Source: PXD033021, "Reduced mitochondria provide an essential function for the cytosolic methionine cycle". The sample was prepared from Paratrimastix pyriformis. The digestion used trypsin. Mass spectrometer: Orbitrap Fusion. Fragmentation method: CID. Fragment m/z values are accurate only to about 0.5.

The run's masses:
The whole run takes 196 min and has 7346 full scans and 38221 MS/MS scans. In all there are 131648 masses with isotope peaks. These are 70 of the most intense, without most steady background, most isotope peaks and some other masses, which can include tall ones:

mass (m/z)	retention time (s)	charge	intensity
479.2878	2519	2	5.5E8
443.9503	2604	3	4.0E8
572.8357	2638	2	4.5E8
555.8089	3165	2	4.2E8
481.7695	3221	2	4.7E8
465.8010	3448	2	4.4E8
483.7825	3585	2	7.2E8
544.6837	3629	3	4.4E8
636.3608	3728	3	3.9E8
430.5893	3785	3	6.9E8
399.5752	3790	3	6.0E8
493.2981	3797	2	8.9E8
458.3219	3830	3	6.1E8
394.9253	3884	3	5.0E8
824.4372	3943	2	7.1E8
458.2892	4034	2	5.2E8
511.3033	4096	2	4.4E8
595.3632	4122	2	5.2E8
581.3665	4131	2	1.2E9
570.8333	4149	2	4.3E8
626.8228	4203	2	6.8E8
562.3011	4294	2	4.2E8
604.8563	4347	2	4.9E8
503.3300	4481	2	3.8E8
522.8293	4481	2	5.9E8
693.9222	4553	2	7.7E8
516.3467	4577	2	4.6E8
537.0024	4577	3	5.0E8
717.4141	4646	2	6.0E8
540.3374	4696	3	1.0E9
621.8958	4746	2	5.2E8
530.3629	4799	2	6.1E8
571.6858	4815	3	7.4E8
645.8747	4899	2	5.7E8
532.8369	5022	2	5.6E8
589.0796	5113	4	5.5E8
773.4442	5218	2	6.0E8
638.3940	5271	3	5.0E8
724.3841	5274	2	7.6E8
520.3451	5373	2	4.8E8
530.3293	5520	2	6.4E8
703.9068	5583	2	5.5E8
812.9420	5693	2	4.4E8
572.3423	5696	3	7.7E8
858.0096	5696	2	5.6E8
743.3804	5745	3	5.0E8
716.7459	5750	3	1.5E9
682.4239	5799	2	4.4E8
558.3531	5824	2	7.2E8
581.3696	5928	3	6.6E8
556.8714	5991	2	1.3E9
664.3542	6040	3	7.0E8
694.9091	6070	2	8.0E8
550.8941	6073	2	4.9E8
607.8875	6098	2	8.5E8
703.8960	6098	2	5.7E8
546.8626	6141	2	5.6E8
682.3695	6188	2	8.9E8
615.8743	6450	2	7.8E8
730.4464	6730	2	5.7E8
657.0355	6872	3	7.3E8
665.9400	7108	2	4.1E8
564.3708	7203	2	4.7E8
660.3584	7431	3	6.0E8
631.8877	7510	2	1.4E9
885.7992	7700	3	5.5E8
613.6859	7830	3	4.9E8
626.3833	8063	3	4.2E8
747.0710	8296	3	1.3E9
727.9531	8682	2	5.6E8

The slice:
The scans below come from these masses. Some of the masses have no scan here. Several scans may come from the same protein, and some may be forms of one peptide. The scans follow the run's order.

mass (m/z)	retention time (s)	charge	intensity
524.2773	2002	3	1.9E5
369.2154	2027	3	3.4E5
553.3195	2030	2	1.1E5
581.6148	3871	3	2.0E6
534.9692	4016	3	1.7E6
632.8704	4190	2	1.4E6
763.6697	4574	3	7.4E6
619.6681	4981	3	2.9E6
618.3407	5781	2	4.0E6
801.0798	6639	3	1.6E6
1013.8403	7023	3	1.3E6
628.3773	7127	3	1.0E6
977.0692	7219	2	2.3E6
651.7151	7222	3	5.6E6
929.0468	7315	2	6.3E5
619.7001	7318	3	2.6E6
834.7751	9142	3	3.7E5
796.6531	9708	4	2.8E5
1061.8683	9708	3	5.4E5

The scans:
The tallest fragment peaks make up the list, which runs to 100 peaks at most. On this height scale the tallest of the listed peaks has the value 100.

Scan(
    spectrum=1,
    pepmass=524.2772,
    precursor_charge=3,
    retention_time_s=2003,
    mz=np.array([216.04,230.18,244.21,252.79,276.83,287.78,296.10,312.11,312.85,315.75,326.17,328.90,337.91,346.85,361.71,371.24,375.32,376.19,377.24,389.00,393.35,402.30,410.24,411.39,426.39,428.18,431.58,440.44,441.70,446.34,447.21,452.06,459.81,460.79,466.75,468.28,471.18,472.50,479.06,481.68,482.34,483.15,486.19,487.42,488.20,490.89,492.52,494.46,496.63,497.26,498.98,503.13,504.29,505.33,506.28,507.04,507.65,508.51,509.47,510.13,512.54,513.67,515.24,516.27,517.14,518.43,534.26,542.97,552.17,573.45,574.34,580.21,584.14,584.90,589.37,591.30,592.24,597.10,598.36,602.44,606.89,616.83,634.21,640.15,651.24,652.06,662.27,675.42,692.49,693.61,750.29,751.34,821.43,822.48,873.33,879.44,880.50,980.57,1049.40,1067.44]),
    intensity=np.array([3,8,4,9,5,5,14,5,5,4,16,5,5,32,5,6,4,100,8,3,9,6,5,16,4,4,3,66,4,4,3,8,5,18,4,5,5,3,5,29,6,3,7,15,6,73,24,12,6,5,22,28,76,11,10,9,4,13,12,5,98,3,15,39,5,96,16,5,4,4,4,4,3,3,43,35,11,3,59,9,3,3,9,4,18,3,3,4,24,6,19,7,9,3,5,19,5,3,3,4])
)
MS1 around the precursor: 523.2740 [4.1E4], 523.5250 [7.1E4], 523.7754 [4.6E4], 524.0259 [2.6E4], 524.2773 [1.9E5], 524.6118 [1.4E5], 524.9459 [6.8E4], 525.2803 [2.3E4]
Rank 1: HNHYVVETSQK[+229.1629]
Confidence: 99%
Fragment assignments: y1 = 376.19, prec-H2O+++ = 518.43, y2 = 504.29, b8++ = 490.89, b7++ = 440.44, b10++ = 598.36, b10-H2O++ = 589.37, y3 = 591.30, y4++ = 346.85, b8-H2O++ = 481.68, y4 = 692.49, b7 = 879.44, b6 = 750.29, y6++ = 460.79, b5 = 651.24, y5++ = 411.39, b9++ or b4-H2O = 534.26, b5++ = 326.17, y3++ = 296.10, y3 isotope = 592.24, y2 isotope = 505.33, b5-NH3 = 634.21, y2++ = 252.79, y5 = 821.43, y1 isotope = 377.24, b6 isotope = 751.34, y4 isotope = 693.61, b7 isotope = 880.50, b4 = 552.17, b9 = 1067.44, b5 isotope = 652.06, y5 isotope = 822.48, b9-H2O = 1049.40

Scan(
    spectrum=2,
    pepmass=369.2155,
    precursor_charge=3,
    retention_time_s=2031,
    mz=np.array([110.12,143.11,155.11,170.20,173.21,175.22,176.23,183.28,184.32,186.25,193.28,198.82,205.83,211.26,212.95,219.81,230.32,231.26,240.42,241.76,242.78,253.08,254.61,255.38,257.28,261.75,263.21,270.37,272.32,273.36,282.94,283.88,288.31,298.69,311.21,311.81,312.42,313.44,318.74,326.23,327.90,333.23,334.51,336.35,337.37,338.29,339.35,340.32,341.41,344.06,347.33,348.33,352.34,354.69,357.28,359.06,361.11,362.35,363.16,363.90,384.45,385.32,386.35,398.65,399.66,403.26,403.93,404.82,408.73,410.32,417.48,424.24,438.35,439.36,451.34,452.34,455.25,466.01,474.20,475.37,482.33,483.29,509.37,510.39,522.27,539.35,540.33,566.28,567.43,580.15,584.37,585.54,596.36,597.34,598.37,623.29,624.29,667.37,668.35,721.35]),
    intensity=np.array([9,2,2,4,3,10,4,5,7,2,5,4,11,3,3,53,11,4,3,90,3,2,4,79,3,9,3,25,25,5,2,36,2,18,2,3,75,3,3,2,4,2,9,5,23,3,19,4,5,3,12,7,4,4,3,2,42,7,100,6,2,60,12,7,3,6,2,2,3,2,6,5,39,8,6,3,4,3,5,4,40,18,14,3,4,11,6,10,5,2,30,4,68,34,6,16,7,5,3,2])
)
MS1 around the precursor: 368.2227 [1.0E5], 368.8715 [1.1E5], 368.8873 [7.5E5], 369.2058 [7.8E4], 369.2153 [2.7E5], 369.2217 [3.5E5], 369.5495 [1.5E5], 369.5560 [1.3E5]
Rank 1: [+229.1629]-HAADPPLR
Confidence: 98%
Fragment assignments: y4++ = 241.76, b3++ = 255.38, y3 = 385.32, b2++ = 219.81, b5++ = 361.11, y4 = 482.33, b2 = 438.35, a1 = 339.35, b3 = 509.37, y3 isotope = 386.35, y1 = 175.22, imm(H) = 110.12, b2 isotope = 439.36, b3 isotope = 510.39, y2 = 288.31

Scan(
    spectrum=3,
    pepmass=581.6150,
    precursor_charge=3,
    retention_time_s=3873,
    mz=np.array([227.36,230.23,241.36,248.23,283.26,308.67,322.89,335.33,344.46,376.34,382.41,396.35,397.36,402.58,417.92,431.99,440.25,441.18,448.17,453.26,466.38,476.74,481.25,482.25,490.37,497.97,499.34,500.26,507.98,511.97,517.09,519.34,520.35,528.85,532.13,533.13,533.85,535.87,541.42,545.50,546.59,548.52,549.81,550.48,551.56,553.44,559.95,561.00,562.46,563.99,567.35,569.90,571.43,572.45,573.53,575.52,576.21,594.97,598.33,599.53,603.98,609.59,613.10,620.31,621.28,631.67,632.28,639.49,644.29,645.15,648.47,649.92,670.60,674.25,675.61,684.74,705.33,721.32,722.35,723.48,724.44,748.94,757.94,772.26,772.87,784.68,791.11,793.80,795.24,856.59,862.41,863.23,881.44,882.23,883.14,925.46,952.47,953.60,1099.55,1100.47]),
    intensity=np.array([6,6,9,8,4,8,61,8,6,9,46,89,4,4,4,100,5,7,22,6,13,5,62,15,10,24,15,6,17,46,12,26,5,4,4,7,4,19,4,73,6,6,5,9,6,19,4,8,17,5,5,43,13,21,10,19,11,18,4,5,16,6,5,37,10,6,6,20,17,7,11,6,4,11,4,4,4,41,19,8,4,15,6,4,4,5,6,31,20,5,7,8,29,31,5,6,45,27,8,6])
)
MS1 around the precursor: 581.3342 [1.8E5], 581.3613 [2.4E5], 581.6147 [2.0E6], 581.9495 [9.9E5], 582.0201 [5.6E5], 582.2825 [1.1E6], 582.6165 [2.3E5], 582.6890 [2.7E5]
Rank 1: [+229.1629]-GGHYFAC[+57.0215]TTALC[+57.0215]R
Confidence: 99%
Fragment assignments: b6++ = 431.99, b5++ = 396.35, b3 = 481.25, b4++ = 322.89, b7++ = 511.97, y8 = 952.47, y6 = 721.32, y5 = 620.31, y7 = 881.44, y8 isotope = 953.60, y4 = 519.34, y3 = 448.17, b10-H2O++ = 639.49, b8-H2O++ = 553.44, y6 isotope = 722.35, b8++ = 562.46, b4 = 644.29, b9-H2O++ = 603.98, b3 isotope = 482.25, b10++ = 648.47, y5 isotope = 621.28, y9++ = 550.48, b3++ = 241.36, y9 = 1099.55, b6 = 862.41, y7++ = 441.18, b4 isotope = 645.15, y9 isotope = 1100.47, a3 = 453.26, y4 isotope = 520.35, y8++ = 476.74

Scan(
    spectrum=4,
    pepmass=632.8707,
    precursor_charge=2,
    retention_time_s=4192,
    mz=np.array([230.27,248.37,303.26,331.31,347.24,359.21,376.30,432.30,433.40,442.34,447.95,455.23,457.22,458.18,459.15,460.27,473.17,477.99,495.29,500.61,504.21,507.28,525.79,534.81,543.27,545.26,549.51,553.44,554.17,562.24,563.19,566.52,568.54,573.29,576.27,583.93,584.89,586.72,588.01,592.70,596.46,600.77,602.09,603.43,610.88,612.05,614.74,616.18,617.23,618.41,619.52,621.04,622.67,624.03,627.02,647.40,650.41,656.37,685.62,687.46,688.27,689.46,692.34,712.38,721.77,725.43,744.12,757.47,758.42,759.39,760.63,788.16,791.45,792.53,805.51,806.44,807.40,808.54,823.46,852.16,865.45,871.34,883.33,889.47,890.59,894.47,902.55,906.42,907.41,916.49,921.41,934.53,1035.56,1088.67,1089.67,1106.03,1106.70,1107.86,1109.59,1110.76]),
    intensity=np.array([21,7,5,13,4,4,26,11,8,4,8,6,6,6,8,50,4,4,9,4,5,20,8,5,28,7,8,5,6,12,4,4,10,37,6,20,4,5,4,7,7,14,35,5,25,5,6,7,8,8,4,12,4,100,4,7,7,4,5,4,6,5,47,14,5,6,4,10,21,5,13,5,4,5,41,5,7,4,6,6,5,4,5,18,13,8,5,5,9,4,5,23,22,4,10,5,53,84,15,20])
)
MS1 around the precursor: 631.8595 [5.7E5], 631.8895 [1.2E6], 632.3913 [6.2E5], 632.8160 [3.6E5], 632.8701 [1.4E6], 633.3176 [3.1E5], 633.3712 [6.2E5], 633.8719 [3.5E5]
Rank 1: [+229.1629]-TELGQMK[+229.1629]
Confidence: 55%
Fragment assignments: prec-H2O++ = 624.03, b2 = 460.27, y4 = 692.34, y5 = 805.51, b3 = 573.29, y1 = 376.30, y6 = 934.53, b5 = 758.42, y2 = 507.28, b6 = 889.47, b1 = 331.31, a2 = 432.30, y3-NH3 = 618.41, a3 = 545.26, a1 = 303.26, y5 isotope = 806.44, b5 isotope = 759.39, b2-H2O = 442.34, y1-NH3 = 359.21, y6-H2O = 916.49, y3-NH3 isotope = 619.52

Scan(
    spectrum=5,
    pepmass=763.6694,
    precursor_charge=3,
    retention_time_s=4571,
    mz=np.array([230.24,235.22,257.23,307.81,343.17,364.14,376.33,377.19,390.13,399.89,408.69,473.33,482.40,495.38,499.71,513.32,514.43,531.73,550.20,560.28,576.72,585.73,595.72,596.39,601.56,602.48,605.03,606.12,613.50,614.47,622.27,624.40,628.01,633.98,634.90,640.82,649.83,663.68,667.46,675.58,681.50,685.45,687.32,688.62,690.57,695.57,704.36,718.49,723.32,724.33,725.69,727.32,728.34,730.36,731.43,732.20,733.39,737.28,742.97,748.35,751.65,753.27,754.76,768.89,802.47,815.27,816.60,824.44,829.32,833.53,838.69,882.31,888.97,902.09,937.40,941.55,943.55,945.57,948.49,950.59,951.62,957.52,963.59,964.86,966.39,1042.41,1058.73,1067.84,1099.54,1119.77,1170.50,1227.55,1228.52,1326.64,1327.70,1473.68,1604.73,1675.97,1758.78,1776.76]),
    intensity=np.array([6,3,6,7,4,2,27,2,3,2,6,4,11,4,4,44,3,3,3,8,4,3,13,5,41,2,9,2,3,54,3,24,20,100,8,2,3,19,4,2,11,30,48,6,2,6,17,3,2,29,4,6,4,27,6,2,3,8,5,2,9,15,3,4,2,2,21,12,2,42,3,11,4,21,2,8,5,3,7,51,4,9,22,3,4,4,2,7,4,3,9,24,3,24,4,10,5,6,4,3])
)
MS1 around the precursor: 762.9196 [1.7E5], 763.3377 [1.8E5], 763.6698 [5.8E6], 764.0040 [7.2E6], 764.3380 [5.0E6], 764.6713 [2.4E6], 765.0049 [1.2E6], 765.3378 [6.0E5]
Rank 1: [+229.1629]-AAGAGDEEMEGGGENAEFYR
Confidence: 90%
Fragment assignments: y4 = 614.47, y18-H2O++ = 950.59, y5 = 685.45, b11++ = 624.40, b10++ = 595.72, b4-H2O = 482.40, b13++ = 681.50, b14-H2O++ or b14-NH3++ = 737.28, b15 = 1604.73, y10 = 1099.54, y9 = 1042.41, y5++ = 343.17, y10++ = 550.20

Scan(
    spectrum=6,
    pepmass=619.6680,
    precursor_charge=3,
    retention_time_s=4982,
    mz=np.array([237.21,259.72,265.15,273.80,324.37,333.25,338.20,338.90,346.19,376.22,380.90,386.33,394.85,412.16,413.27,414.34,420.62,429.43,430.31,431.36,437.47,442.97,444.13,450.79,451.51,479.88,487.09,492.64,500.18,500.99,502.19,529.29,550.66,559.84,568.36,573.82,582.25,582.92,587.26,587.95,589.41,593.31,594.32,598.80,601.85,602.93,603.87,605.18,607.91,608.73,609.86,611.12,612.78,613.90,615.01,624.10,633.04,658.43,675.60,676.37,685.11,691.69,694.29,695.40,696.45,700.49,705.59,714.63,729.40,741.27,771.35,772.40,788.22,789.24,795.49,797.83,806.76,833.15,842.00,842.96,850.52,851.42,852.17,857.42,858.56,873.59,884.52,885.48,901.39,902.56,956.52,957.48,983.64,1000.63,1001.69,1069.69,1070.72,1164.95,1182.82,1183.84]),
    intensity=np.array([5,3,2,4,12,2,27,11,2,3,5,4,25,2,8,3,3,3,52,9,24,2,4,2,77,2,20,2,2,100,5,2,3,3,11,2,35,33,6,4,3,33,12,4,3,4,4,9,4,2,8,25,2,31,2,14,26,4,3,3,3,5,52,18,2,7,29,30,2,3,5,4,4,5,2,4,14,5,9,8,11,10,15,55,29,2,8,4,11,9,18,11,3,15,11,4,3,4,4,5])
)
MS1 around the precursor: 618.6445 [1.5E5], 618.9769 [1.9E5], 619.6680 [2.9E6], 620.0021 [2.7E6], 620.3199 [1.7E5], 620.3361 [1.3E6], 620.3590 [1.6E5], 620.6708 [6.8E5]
Rank 1: [+229.1629]-RC[+57.0215]ELLVYTYPSAR
Confidence: 99%
Fragment assignments: b6++ = 500.99, b5++ = 451.51, y7 = 857.42, y4 = 430.31, y6 = 694.29, b7++ = 582.25, y5 = 593.31, prec-H2O+++ = 613.90, b9++ = 714.63, y7 isotope = 858.56, b9-H2O++ = 705.59, b3++ = 338.20, b8++ = 633.04, b4++ = 394.85, y6 isotope = 695.40, y8 = 956.52, b6 = 1000.63, b8-H2O++ = 624.10, b11++ = 806.76, y5 isotope = 594.32, y8 isotope = 957.48, b6 isotope = 1001.69, b5 = 901.39, b12++ = 842.00, y4 isotope = 431.36, y4-NH3 = 413.27, b5-NH3 = 884.52, b1 = 386.33, y9 = 1069.69, b5-NH3 isotope = 885.48, y9 isotope = 1070.72, y3 = 333.25, b2-NH3 = 529.29

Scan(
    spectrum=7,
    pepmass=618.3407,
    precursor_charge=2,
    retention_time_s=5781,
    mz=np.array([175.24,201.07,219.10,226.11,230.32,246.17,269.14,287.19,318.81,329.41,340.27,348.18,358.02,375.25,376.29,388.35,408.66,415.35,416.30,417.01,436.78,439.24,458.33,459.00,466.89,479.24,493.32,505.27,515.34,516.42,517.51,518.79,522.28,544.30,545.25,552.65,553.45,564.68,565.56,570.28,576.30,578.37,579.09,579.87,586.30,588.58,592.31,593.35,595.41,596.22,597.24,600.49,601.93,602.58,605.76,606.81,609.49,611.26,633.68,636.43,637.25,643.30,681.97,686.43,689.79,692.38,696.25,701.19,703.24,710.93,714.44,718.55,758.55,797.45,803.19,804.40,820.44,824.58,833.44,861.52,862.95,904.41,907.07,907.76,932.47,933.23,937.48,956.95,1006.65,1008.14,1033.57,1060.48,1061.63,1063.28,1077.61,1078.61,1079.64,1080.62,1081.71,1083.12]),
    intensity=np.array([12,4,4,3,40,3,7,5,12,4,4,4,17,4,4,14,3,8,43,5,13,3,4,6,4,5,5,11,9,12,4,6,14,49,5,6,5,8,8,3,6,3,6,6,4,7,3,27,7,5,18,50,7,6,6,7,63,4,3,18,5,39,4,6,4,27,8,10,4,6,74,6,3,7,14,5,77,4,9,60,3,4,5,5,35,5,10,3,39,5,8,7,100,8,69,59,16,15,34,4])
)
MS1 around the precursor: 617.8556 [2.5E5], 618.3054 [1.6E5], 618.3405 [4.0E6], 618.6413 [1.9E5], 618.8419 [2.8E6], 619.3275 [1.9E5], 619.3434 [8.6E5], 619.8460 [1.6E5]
Rank 1: [+229.1629]-WQVAFAER
Confidence: 99%
Fragment assignments: b7 = 1061.63, y7 = 820.44, b4 = 714.44, prec-H2O++ = 609.49, b5 = 861.52, b2 = 544.30, b1 = 416.30, b3 = 643.30, b6 = 932.47, y5 = 593.35, y6 = 692.38, y4 = 522.28, a1 = 388.35, a2 = 516.42, y1 = 175.24, y4-NH3 = 505.27, a7 = 1033.57, y5-NH3 = 576.30, a4 = 686.43, y2-NH3 = 287.19, b2 isotope = 545.25, y3 = 375.25

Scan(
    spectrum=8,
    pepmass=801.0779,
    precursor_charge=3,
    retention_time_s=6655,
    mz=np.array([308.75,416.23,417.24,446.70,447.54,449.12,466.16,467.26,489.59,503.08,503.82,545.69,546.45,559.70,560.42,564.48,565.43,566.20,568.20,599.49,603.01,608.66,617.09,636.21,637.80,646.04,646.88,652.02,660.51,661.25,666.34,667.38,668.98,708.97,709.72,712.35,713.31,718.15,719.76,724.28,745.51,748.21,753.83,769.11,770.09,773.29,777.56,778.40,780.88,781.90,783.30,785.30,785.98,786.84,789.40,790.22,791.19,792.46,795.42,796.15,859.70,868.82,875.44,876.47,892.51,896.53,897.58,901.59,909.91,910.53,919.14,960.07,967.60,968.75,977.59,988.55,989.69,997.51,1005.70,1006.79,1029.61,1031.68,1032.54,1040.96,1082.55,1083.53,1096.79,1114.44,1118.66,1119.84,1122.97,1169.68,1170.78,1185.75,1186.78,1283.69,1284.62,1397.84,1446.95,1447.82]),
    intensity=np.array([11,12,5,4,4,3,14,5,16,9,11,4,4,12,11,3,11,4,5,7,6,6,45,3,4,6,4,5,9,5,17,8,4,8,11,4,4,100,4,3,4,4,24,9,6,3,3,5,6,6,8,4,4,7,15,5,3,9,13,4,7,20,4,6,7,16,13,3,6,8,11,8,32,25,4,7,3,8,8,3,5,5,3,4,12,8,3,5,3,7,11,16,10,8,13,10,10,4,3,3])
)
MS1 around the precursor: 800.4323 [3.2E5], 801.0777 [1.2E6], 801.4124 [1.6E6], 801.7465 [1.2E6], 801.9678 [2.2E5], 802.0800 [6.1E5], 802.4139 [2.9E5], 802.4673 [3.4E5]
Rank 1: [+229.1629]-DRDLYLLNSDATETVGSFR
Confidence: 99%
Fragment assignments: b10++ = 718.15, b8++ = 617.09, y9 = 967.60, b11++ = 753.83, b13++ = 868.82, y6 = 666.34, y8 = 896.53, y11 = 1169.68, y4 = 466.16, y10 = 1082.55, y5 = 565.43, b14++ = 919.14, b3++ = 308.75, y12 = 1283.69, y11 isotope = 1170.78, b9++ = 660.51, y6 isotope = 667.38, b6 = 1005.70, y10 isotope = 1083.53, b5 = 892.51, y4 isotope = 467.26, b7 = 1118.66, b6 isotope = 1006.79

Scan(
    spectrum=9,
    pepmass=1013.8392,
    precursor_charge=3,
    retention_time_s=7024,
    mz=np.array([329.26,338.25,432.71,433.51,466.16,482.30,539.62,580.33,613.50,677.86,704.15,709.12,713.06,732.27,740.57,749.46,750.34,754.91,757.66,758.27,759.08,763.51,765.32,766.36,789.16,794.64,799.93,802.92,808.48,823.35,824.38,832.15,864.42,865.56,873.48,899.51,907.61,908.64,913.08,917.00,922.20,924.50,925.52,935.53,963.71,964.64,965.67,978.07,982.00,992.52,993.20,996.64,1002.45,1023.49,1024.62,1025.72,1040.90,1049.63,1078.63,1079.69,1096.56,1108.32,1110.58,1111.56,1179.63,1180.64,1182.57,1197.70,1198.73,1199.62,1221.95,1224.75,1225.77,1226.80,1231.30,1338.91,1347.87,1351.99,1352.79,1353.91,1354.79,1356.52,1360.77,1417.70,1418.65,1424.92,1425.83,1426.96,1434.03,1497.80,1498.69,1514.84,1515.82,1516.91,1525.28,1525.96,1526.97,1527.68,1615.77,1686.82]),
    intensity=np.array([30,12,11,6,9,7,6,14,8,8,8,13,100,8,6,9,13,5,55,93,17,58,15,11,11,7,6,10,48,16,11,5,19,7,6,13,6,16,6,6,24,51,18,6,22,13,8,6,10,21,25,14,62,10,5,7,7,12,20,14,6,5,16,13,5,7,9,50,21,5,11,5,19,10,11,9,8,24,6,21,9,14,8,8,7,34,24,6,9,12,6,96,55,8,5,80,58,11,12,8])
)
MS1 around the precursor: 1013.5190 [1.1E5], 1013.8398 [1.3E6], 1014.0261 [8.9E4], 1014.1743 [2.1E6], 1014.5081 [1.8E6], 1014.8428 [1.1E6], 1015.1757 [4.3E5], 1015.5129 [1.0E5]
Rank 1: [+229.1629]-VPGPGQVVDFQATPGYSSVTNENQYR
Confidence: 99%
Fragment assignments: b12++ = 713.06, y13 = 1514.84, y13++ = 758.27, b13 = 1525.96, b13++ = 763.51, b13 isotope = 1526.97, y13 isotope = 1515.82, y7 = 924.50, y10 = 1197.70, y14++ = 808.48, b12 = 1424.92, b1 = 329.26, b24++ = 1351.99, b16++ = 922.20, b12 isotope = 1425.83, b8 = 963.71, y10 isotope = 1198.73, b11 = 1353.91, b9 = 1078.63, b10 = 1225.77, y7 isotope = 925.52, y6 = 823.35, y9 = 1110.58, y4 = 580.33, b9 isotope = 1079.69, y25++ = 1356.52, b8 isotope = 964.64, y9 isotope = 1111.56, b19-H2O++ = 1049.63, y13-NH3 = 1497.80, y2 = 338.25, y14 = 1615.77, b22-H2O++ or y22-H2O++ = 1221.95, y6 isotope = 824.38, b10 isotope = 1226.80, y8 = 1023.49, b11 isotope = 1354.79, b10++ = 613.50, y15 = 1686.82, y11 = 1360.77, y12 = 1417.70, y12 isotope = 1418.65, y10-NH3 = 1180.64, y7-NH3 = 907.61, b16-H2O++ = 913.08, y13-NH3 isotope = 1498.69, y8 isotope = 1024.62, y10-H2O = 1179.63

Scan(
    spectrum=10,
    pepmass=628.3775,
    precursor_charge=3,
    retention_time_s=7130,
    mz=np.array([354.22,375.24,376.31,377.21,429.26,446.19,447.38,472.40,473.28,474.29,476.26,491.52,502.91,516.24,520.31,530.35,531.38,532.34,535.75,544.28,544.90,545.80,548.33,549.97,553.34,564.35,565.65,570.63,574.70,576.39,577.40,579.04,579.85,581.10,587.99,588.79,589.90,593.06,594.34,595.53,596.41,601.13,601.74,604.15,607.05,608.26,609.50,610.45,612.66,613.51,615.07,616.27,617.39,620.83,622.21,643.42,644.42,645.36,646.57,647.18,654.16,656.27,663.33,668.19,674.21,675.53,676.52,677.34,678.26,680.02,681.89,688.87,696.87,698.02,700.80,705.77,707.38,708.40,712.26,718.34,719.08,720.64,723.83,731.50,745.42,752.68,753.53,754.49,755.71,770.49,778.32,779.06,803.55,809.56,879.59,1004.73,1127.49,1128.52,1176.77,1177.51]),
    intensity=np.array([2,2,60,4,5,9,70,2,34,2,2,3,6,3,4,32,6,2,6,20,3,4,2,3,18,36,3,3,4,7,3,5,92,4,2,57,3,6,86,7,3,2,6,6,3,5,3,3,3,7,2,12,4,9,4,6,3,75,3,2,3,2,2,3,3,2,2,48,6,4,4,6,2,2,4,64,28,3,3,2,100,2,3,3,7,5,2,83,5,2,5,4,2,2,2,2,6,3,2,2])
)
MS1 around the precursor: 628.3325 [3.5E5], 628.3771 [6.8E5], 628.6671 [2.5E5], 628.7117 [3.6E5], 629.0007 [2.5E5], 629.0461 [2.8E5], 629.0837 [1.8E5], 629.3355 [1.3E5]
Rank 1: [+229.1629]-HIQPADLTAIFAK[+229.1629]
Confidence: 99%
Fragment assignments: b11++ = 719.08, b9-H2O++ = 579.85, y3 = 594.34, b12++ = 754.49, b10++ = 645.36, y2 = 447.38, y1 = 376.31, b9++ = 588.79, y4 = 707.38, b8-H2O++ = 544.28, b8++ = 553.34, b6++ = 446.19, y3 isotope = 595.53, y1 isotope = 377.21, y4 isotope = 708.40, y6 = 879.59, b9 = 1176.77, b7 = 1004.73

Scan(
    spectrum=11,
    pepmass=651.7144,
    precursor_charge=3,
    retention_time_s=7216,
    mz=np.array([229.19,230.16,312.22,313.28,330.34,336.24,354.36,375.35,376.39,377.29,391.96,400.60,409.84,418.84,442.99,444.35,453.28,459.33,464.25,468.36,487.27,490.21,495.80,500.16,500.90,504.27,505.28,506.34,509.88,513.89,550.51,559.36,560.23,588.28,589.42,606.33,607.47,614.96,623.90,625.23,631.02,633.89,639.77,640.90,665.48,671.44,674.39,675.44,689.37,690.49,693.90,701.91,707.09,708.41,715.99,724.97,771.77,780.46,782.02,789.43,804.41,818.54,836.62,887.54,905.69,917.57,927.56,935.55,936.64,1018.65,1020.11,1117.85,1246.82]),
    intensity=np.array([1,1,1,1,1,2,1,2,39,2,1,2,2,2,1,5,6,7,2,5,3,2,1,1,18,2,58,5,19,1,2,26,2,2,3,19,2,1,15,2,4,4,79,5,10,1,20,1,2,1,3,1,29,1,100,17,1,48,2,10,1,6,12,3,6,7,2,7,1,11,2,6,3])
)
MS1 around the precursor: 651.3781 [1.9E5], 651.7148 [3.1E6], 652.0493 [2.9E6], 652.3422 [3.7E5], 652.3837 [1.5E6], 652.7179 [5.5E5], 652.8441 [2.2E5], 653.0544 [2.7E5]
Rank 1: [+229.1629]-FIVTNTIVETTEK[+229.1629]
Confidence: 99%
Fragment assignments: b11-H2O++ = 715.99, y2 = 505.28, y1 = 376.39, b8++ = 559.36, b7++ = 509.88, y3 = 606.33, b7-H2O++ = 500.90, b11++ = 724.97, y5 = 836.62, b7 = 1018.65, b12++ or y12++ = 789.43, b10-H2O++ = 665.48, y6 = 935.55, y6-H2O++ = 459.33, y6-H2O = 917.57, b8 = 1117.85, y5-H2O = 818.54, b6++ = 453.28, b6 = 905.69, b6-H2O++ = 444.35, y6++ = 468.36, y2 isotope = 506.34, y2-H2O = 487.27, b6-H2O = 887.54, b9 = 1246.82, y3 isotope = 607.47, y6 isotope = 936.64

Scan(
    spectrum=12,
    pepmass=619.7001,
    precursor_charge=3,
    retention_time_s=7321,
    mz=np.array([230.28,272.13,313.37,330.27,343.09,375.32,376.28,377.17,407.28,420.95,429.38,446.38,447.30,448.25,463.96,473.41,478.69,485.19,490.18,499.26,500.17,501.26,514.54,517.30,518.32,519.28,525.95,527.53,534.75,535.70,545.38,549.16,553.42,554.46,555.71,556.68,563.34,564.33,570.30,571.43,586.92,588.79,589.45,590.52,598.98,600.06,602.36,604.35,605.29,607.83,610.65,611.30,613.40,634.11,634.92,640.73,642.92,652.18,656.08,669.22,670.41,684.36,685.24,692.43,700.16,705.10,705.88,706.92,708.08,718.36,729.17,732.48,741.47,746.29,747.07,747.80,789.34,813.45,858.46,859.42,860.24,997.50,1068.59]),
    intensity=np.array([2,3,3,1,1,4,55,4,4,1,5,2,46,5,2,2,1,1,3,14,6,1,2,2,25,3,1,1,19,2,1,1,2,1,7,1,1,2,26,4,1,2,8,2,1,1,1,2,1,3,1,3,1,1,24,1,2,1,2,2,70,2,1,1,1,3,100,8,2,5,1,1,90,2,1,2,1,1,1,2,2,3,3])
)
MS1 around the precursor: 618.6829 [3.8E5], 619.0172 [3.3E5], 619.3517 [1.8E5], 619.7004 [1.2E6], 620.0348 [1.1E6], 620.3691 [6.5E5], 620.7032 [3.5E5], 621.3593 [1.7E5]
Rank 1: [+229.1629]-AAIAQELAAAEAAAK[+229.1629]
Confidence: 99%
Fragment assignments: b13++ = 705.88, b14++ = 741.47, b12++ = 670.41, y1 = 376.28, y2 = 447.30, b10++ = 570.30, y3 = 518.32, b11++ = 634.92, b9++ = 534.75, b8++ = 499.26, y4 = 589.45, y2 isotope = 448.25, y5 = 718.36, y1 isotope = 377.17, b9 = 1068.59, b8 = 997.50, y3 isotope = 519.28, b5 = 684.36, y4 isotope = 590.52, b5 isotope = 685.24

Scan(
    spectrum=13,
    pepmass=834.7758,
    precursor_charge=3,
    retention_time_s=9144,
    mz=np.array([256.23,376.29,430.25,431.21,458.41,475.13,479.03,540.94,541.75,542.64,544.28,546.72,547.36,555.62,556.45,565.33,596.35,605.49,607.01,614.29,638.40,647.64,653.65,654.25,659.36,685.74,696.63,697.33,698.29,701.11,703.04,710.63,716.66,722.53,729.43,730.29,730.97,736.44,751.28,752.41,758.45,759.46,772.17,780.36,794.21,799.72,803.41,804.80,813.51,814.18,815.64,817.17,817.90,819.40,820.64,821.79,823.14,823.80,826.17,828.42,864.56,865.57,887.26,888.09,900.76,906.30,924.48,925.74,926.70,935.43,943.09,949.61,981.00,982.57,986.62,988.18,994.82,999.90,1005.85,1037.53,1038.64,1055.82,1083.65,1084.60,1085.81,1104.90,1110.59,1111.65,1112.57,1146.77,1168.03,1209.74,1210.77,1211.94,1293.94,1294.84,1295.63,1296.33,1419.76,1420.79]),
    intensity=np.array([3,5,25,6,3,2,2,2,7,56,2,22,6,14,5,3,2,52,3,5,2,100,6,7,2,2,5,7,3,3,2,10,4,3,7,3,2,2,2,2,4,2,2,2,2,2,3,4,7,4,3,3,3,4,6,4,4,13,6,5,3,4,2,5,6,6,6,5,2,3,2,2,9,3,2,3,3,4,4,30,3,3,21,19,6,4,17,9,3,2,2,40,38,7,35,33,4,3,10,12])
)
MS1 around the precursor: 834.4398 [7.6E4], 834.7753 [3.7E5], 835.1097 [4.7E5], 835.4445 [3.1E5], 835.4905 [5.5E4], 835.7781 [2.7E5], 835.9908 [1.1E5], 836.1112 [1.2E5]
Rank 1: [+229.1629]-DIYTDSWVPIPSAVDALPSAR
Confidence: 99%
Fragment assignments: y13++ = 647.64, y11++ = 542.64, b8++ = 605.49, b8 = 1209.74, b8 isotope = 1210.77, y13 = 1293.94, y13 isotope = 1294.84, b17++ = 1037.53, y4 = 430.25, y11 = 1083.65, b7 = 1110.59, b10++ = 710.63, b10 = 1419.76, b7 isotope = 1111.65, y7 = 729.43, y4 isotope = 431.21, b6 = 924.48, b2 = 458.41, b4 = 722.53, y7 isotope = 730.29, y10 = 986.62

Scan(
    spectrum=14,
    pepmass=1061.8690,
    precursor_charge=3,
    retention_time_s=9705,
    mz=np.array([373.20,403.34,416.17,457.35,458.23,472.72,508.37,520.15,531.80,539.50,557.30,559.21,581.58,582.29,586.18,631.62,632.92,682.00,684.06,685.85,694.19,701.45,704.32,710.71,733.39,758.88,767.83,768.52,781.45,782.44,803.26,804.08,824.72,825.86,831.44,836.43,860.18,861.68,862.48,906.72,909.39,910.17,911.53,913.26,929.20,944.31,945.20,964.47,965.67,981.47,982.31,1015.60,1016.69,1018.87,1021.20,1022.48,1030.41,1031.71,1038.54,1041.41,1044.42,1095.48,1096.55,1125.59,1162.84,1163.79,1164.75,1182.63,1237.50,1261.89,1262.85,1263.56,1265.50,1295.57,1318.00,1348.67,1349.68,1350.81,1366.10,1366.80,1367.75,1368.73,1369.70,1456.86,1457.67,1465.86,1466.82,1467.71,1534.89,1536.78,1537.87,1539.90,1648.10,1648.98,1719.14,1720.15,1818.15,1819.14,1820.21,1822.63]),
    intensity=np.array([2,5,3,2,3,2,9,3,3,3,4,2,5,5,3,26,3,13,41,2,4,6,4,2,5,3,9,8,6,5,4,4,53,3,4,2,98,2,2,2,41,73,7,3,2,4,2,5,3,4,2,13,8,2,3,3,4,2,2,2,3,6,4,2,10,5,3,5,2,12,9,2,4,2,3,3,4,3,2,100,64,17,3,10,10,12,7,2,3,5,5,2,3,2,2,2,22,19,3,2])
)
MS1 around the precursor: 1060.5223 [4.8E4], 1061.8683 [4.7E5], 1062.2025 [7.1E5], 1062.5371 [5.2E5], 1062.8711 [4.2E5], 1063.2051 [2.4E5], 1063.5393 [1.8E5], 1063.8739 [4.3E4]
Rank 1: [+229.1629]-VFPEELAFVTGDIAVPSGGSAESYQMPR
Confidence: 99%
Fragment assignments: y13 = 1366.80, b14++ = 860.18, y13 isotope = 1367.75, b13++ = 824.72, b15++ = 909.39, y13++ = 684.06, b9++ = 631.62, b15 = 1818.15, b15 isotope = 1819.14, b7 = 1015.60, b10++ = 682.00, y14 = 1465.86, b9 = 1261.89, b8 = 1162.84, b26++ = 1456.86, b7++ = 508.37, b9 isotope = 1262.85, b7 isotope = 1016.69, y14 isotope = 1466.82, y18++ = 911.53, y6 = 781.45, y15 = 1536.78, b8 isotope = 1163.79, y3 = 403.34, y11 = 1182.63, y15 isotope = 1537.87, b18++ = 1030.41, b12 = 1534.89, b13 = 1648.10, b14 = 1719.14, y10 = 1125.59, b14 isotope = 1720.15, b13 isotope = 1648.98

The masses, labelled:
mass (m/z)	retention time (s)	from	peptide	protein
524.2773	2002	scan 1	HNHYVVETSQK[+229.1629]	Exosome complex exonuclease RRP40 (A0ABQ8UJU9)
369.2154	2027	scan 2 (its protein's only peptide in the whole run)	[+229.1629]-HAADPPLR	PHD-type domain-containing protein (A0ABQ8UQQ7) (rests on one peptide)
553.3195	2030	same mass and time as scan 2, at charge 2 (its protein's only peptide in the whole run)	[+229.1629]-HAADPPLR	PHD-type domain-containing protein (A0ABQ8UQQ7) (rests on one peptide)
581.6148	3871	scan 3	[+229.1629]-GGHYFAC[+57.0215]TTALC[+57.0215]R	Exosome complex exonuclease RRP40 (A0ABQ8UJU9)
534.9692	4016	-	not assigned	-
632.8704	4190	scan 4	[+229.1629]-TELGQMK[+229.1629] (uncertain)	Syntaxin 1A (A0ABQ8UKN6), if the peptide is right
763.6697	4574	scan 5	[+229.1629]-AAGAGDEEMEGGGENAEFYR	Syntaxin 1A (A0ABQ8UKN6)
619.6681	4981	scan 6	[+229.1629]-RC[+57.0215]ELLVYTYPSAR	Ribose-phosphate pyrophosphokinase 4 (A0ABQ8UP33)
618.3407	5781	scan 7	[+229.1629]-WQVAFAER	DUF4139 domain-containing protein (A0ABQ8UQN0)
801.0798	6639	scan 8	[+229.1629]-DRDLYLLNSDATETVGSFR	Tyrosine-protein kinase ephrin type A/B receptor-like domain-containing protein (A0ABQ8U6M8)
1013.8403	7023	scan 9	[+229.1629]-VPGPGQVVDFQATPGYSSVTNENQYR	DUF4139 domain-containing protein (A0ABQ8UQN0)
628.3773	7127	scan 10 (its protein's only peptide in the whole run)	[+229.1629]-HIQPADLTAIFAK[+229.1629]	Alpha amylase domain protein (A0ABQ8UBC4) (rests on one peptide)
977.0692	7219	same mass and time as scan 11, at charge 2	[+229.1629]-FIVTNTIVETTEK[+229.1629]	Ribose-phosphate pyrophosphokinase 4 (A0ABQ8UP33)
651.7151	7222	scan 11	[+229.1629]-FIVTNTIVETTEK[+229.1629]	Ribose-phosphate pyrophosphokinase 4 (A0ABQ8UP33)
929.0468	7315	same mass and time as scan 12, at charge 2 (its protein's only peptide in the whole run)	[+229.1629]-AAIAQELAAAEAAAK[+229.1629]	Uncharacterized protein (A0ABQ8UWD4) (rests on one peptide)
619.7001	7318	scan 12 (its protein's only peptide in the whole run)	[+229.1629]-AAIAQELAAAEAAAK[+229.1629]	Uncharacterized protein (A0ABQ8UWD4) (rests on one peptide)
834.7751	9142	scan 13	[+229.1629]-DIYTDSWVPIPSAVDALPSAR	Tyrosine-protein kinase ephrin type A/B receptor-like domain-containing protein (A0ABQ8U6M8)
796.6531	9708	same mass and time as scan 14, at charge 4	[+229.1629]-VFPEELAFVTGDIAVPSGGSAESYQMPR	DUF4139 domain-containing protein (A0ABQ8UQN0)
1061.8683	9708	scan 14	[+229.1629]-VFPEELAFVTGDIAVPSGGSAESYQMPR	DUF4139 domain-containing protein (A0ABQ8UQN0)

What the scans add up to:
- Scans 1 and 3: 2 peptides of Exosome complex exonuclease RRP40 (PAPYR_6377, A0ABQ8UJU9). These scans cover residues 46-56 and 146-158 of its 1202 residues.
- Scans 6 and 11: 2 peptides of Ribose-phosphate pyrophosphokinase 4 (PAPYR_3596, A0ABQ8UP33). These scans cover residues 29-41 and 334-346 of its 380 residues.
- Scans 7, 9 and 14: 3 peptides of DUF4139 domain-containing protein (PAPYR_3063, A0ABQ8UQN0). These scans cover residues 328-355 and 568-601 of its 623 residues.
- Scans 8 and 13: 2 peptides of Tyrosine-protein kinase ephrin type A/B receptor-like domain-containing protein (PAPYR_10090, A0ABQ8U6M8). These scans cover residues 194-212 and 351-371 of its 926 residues.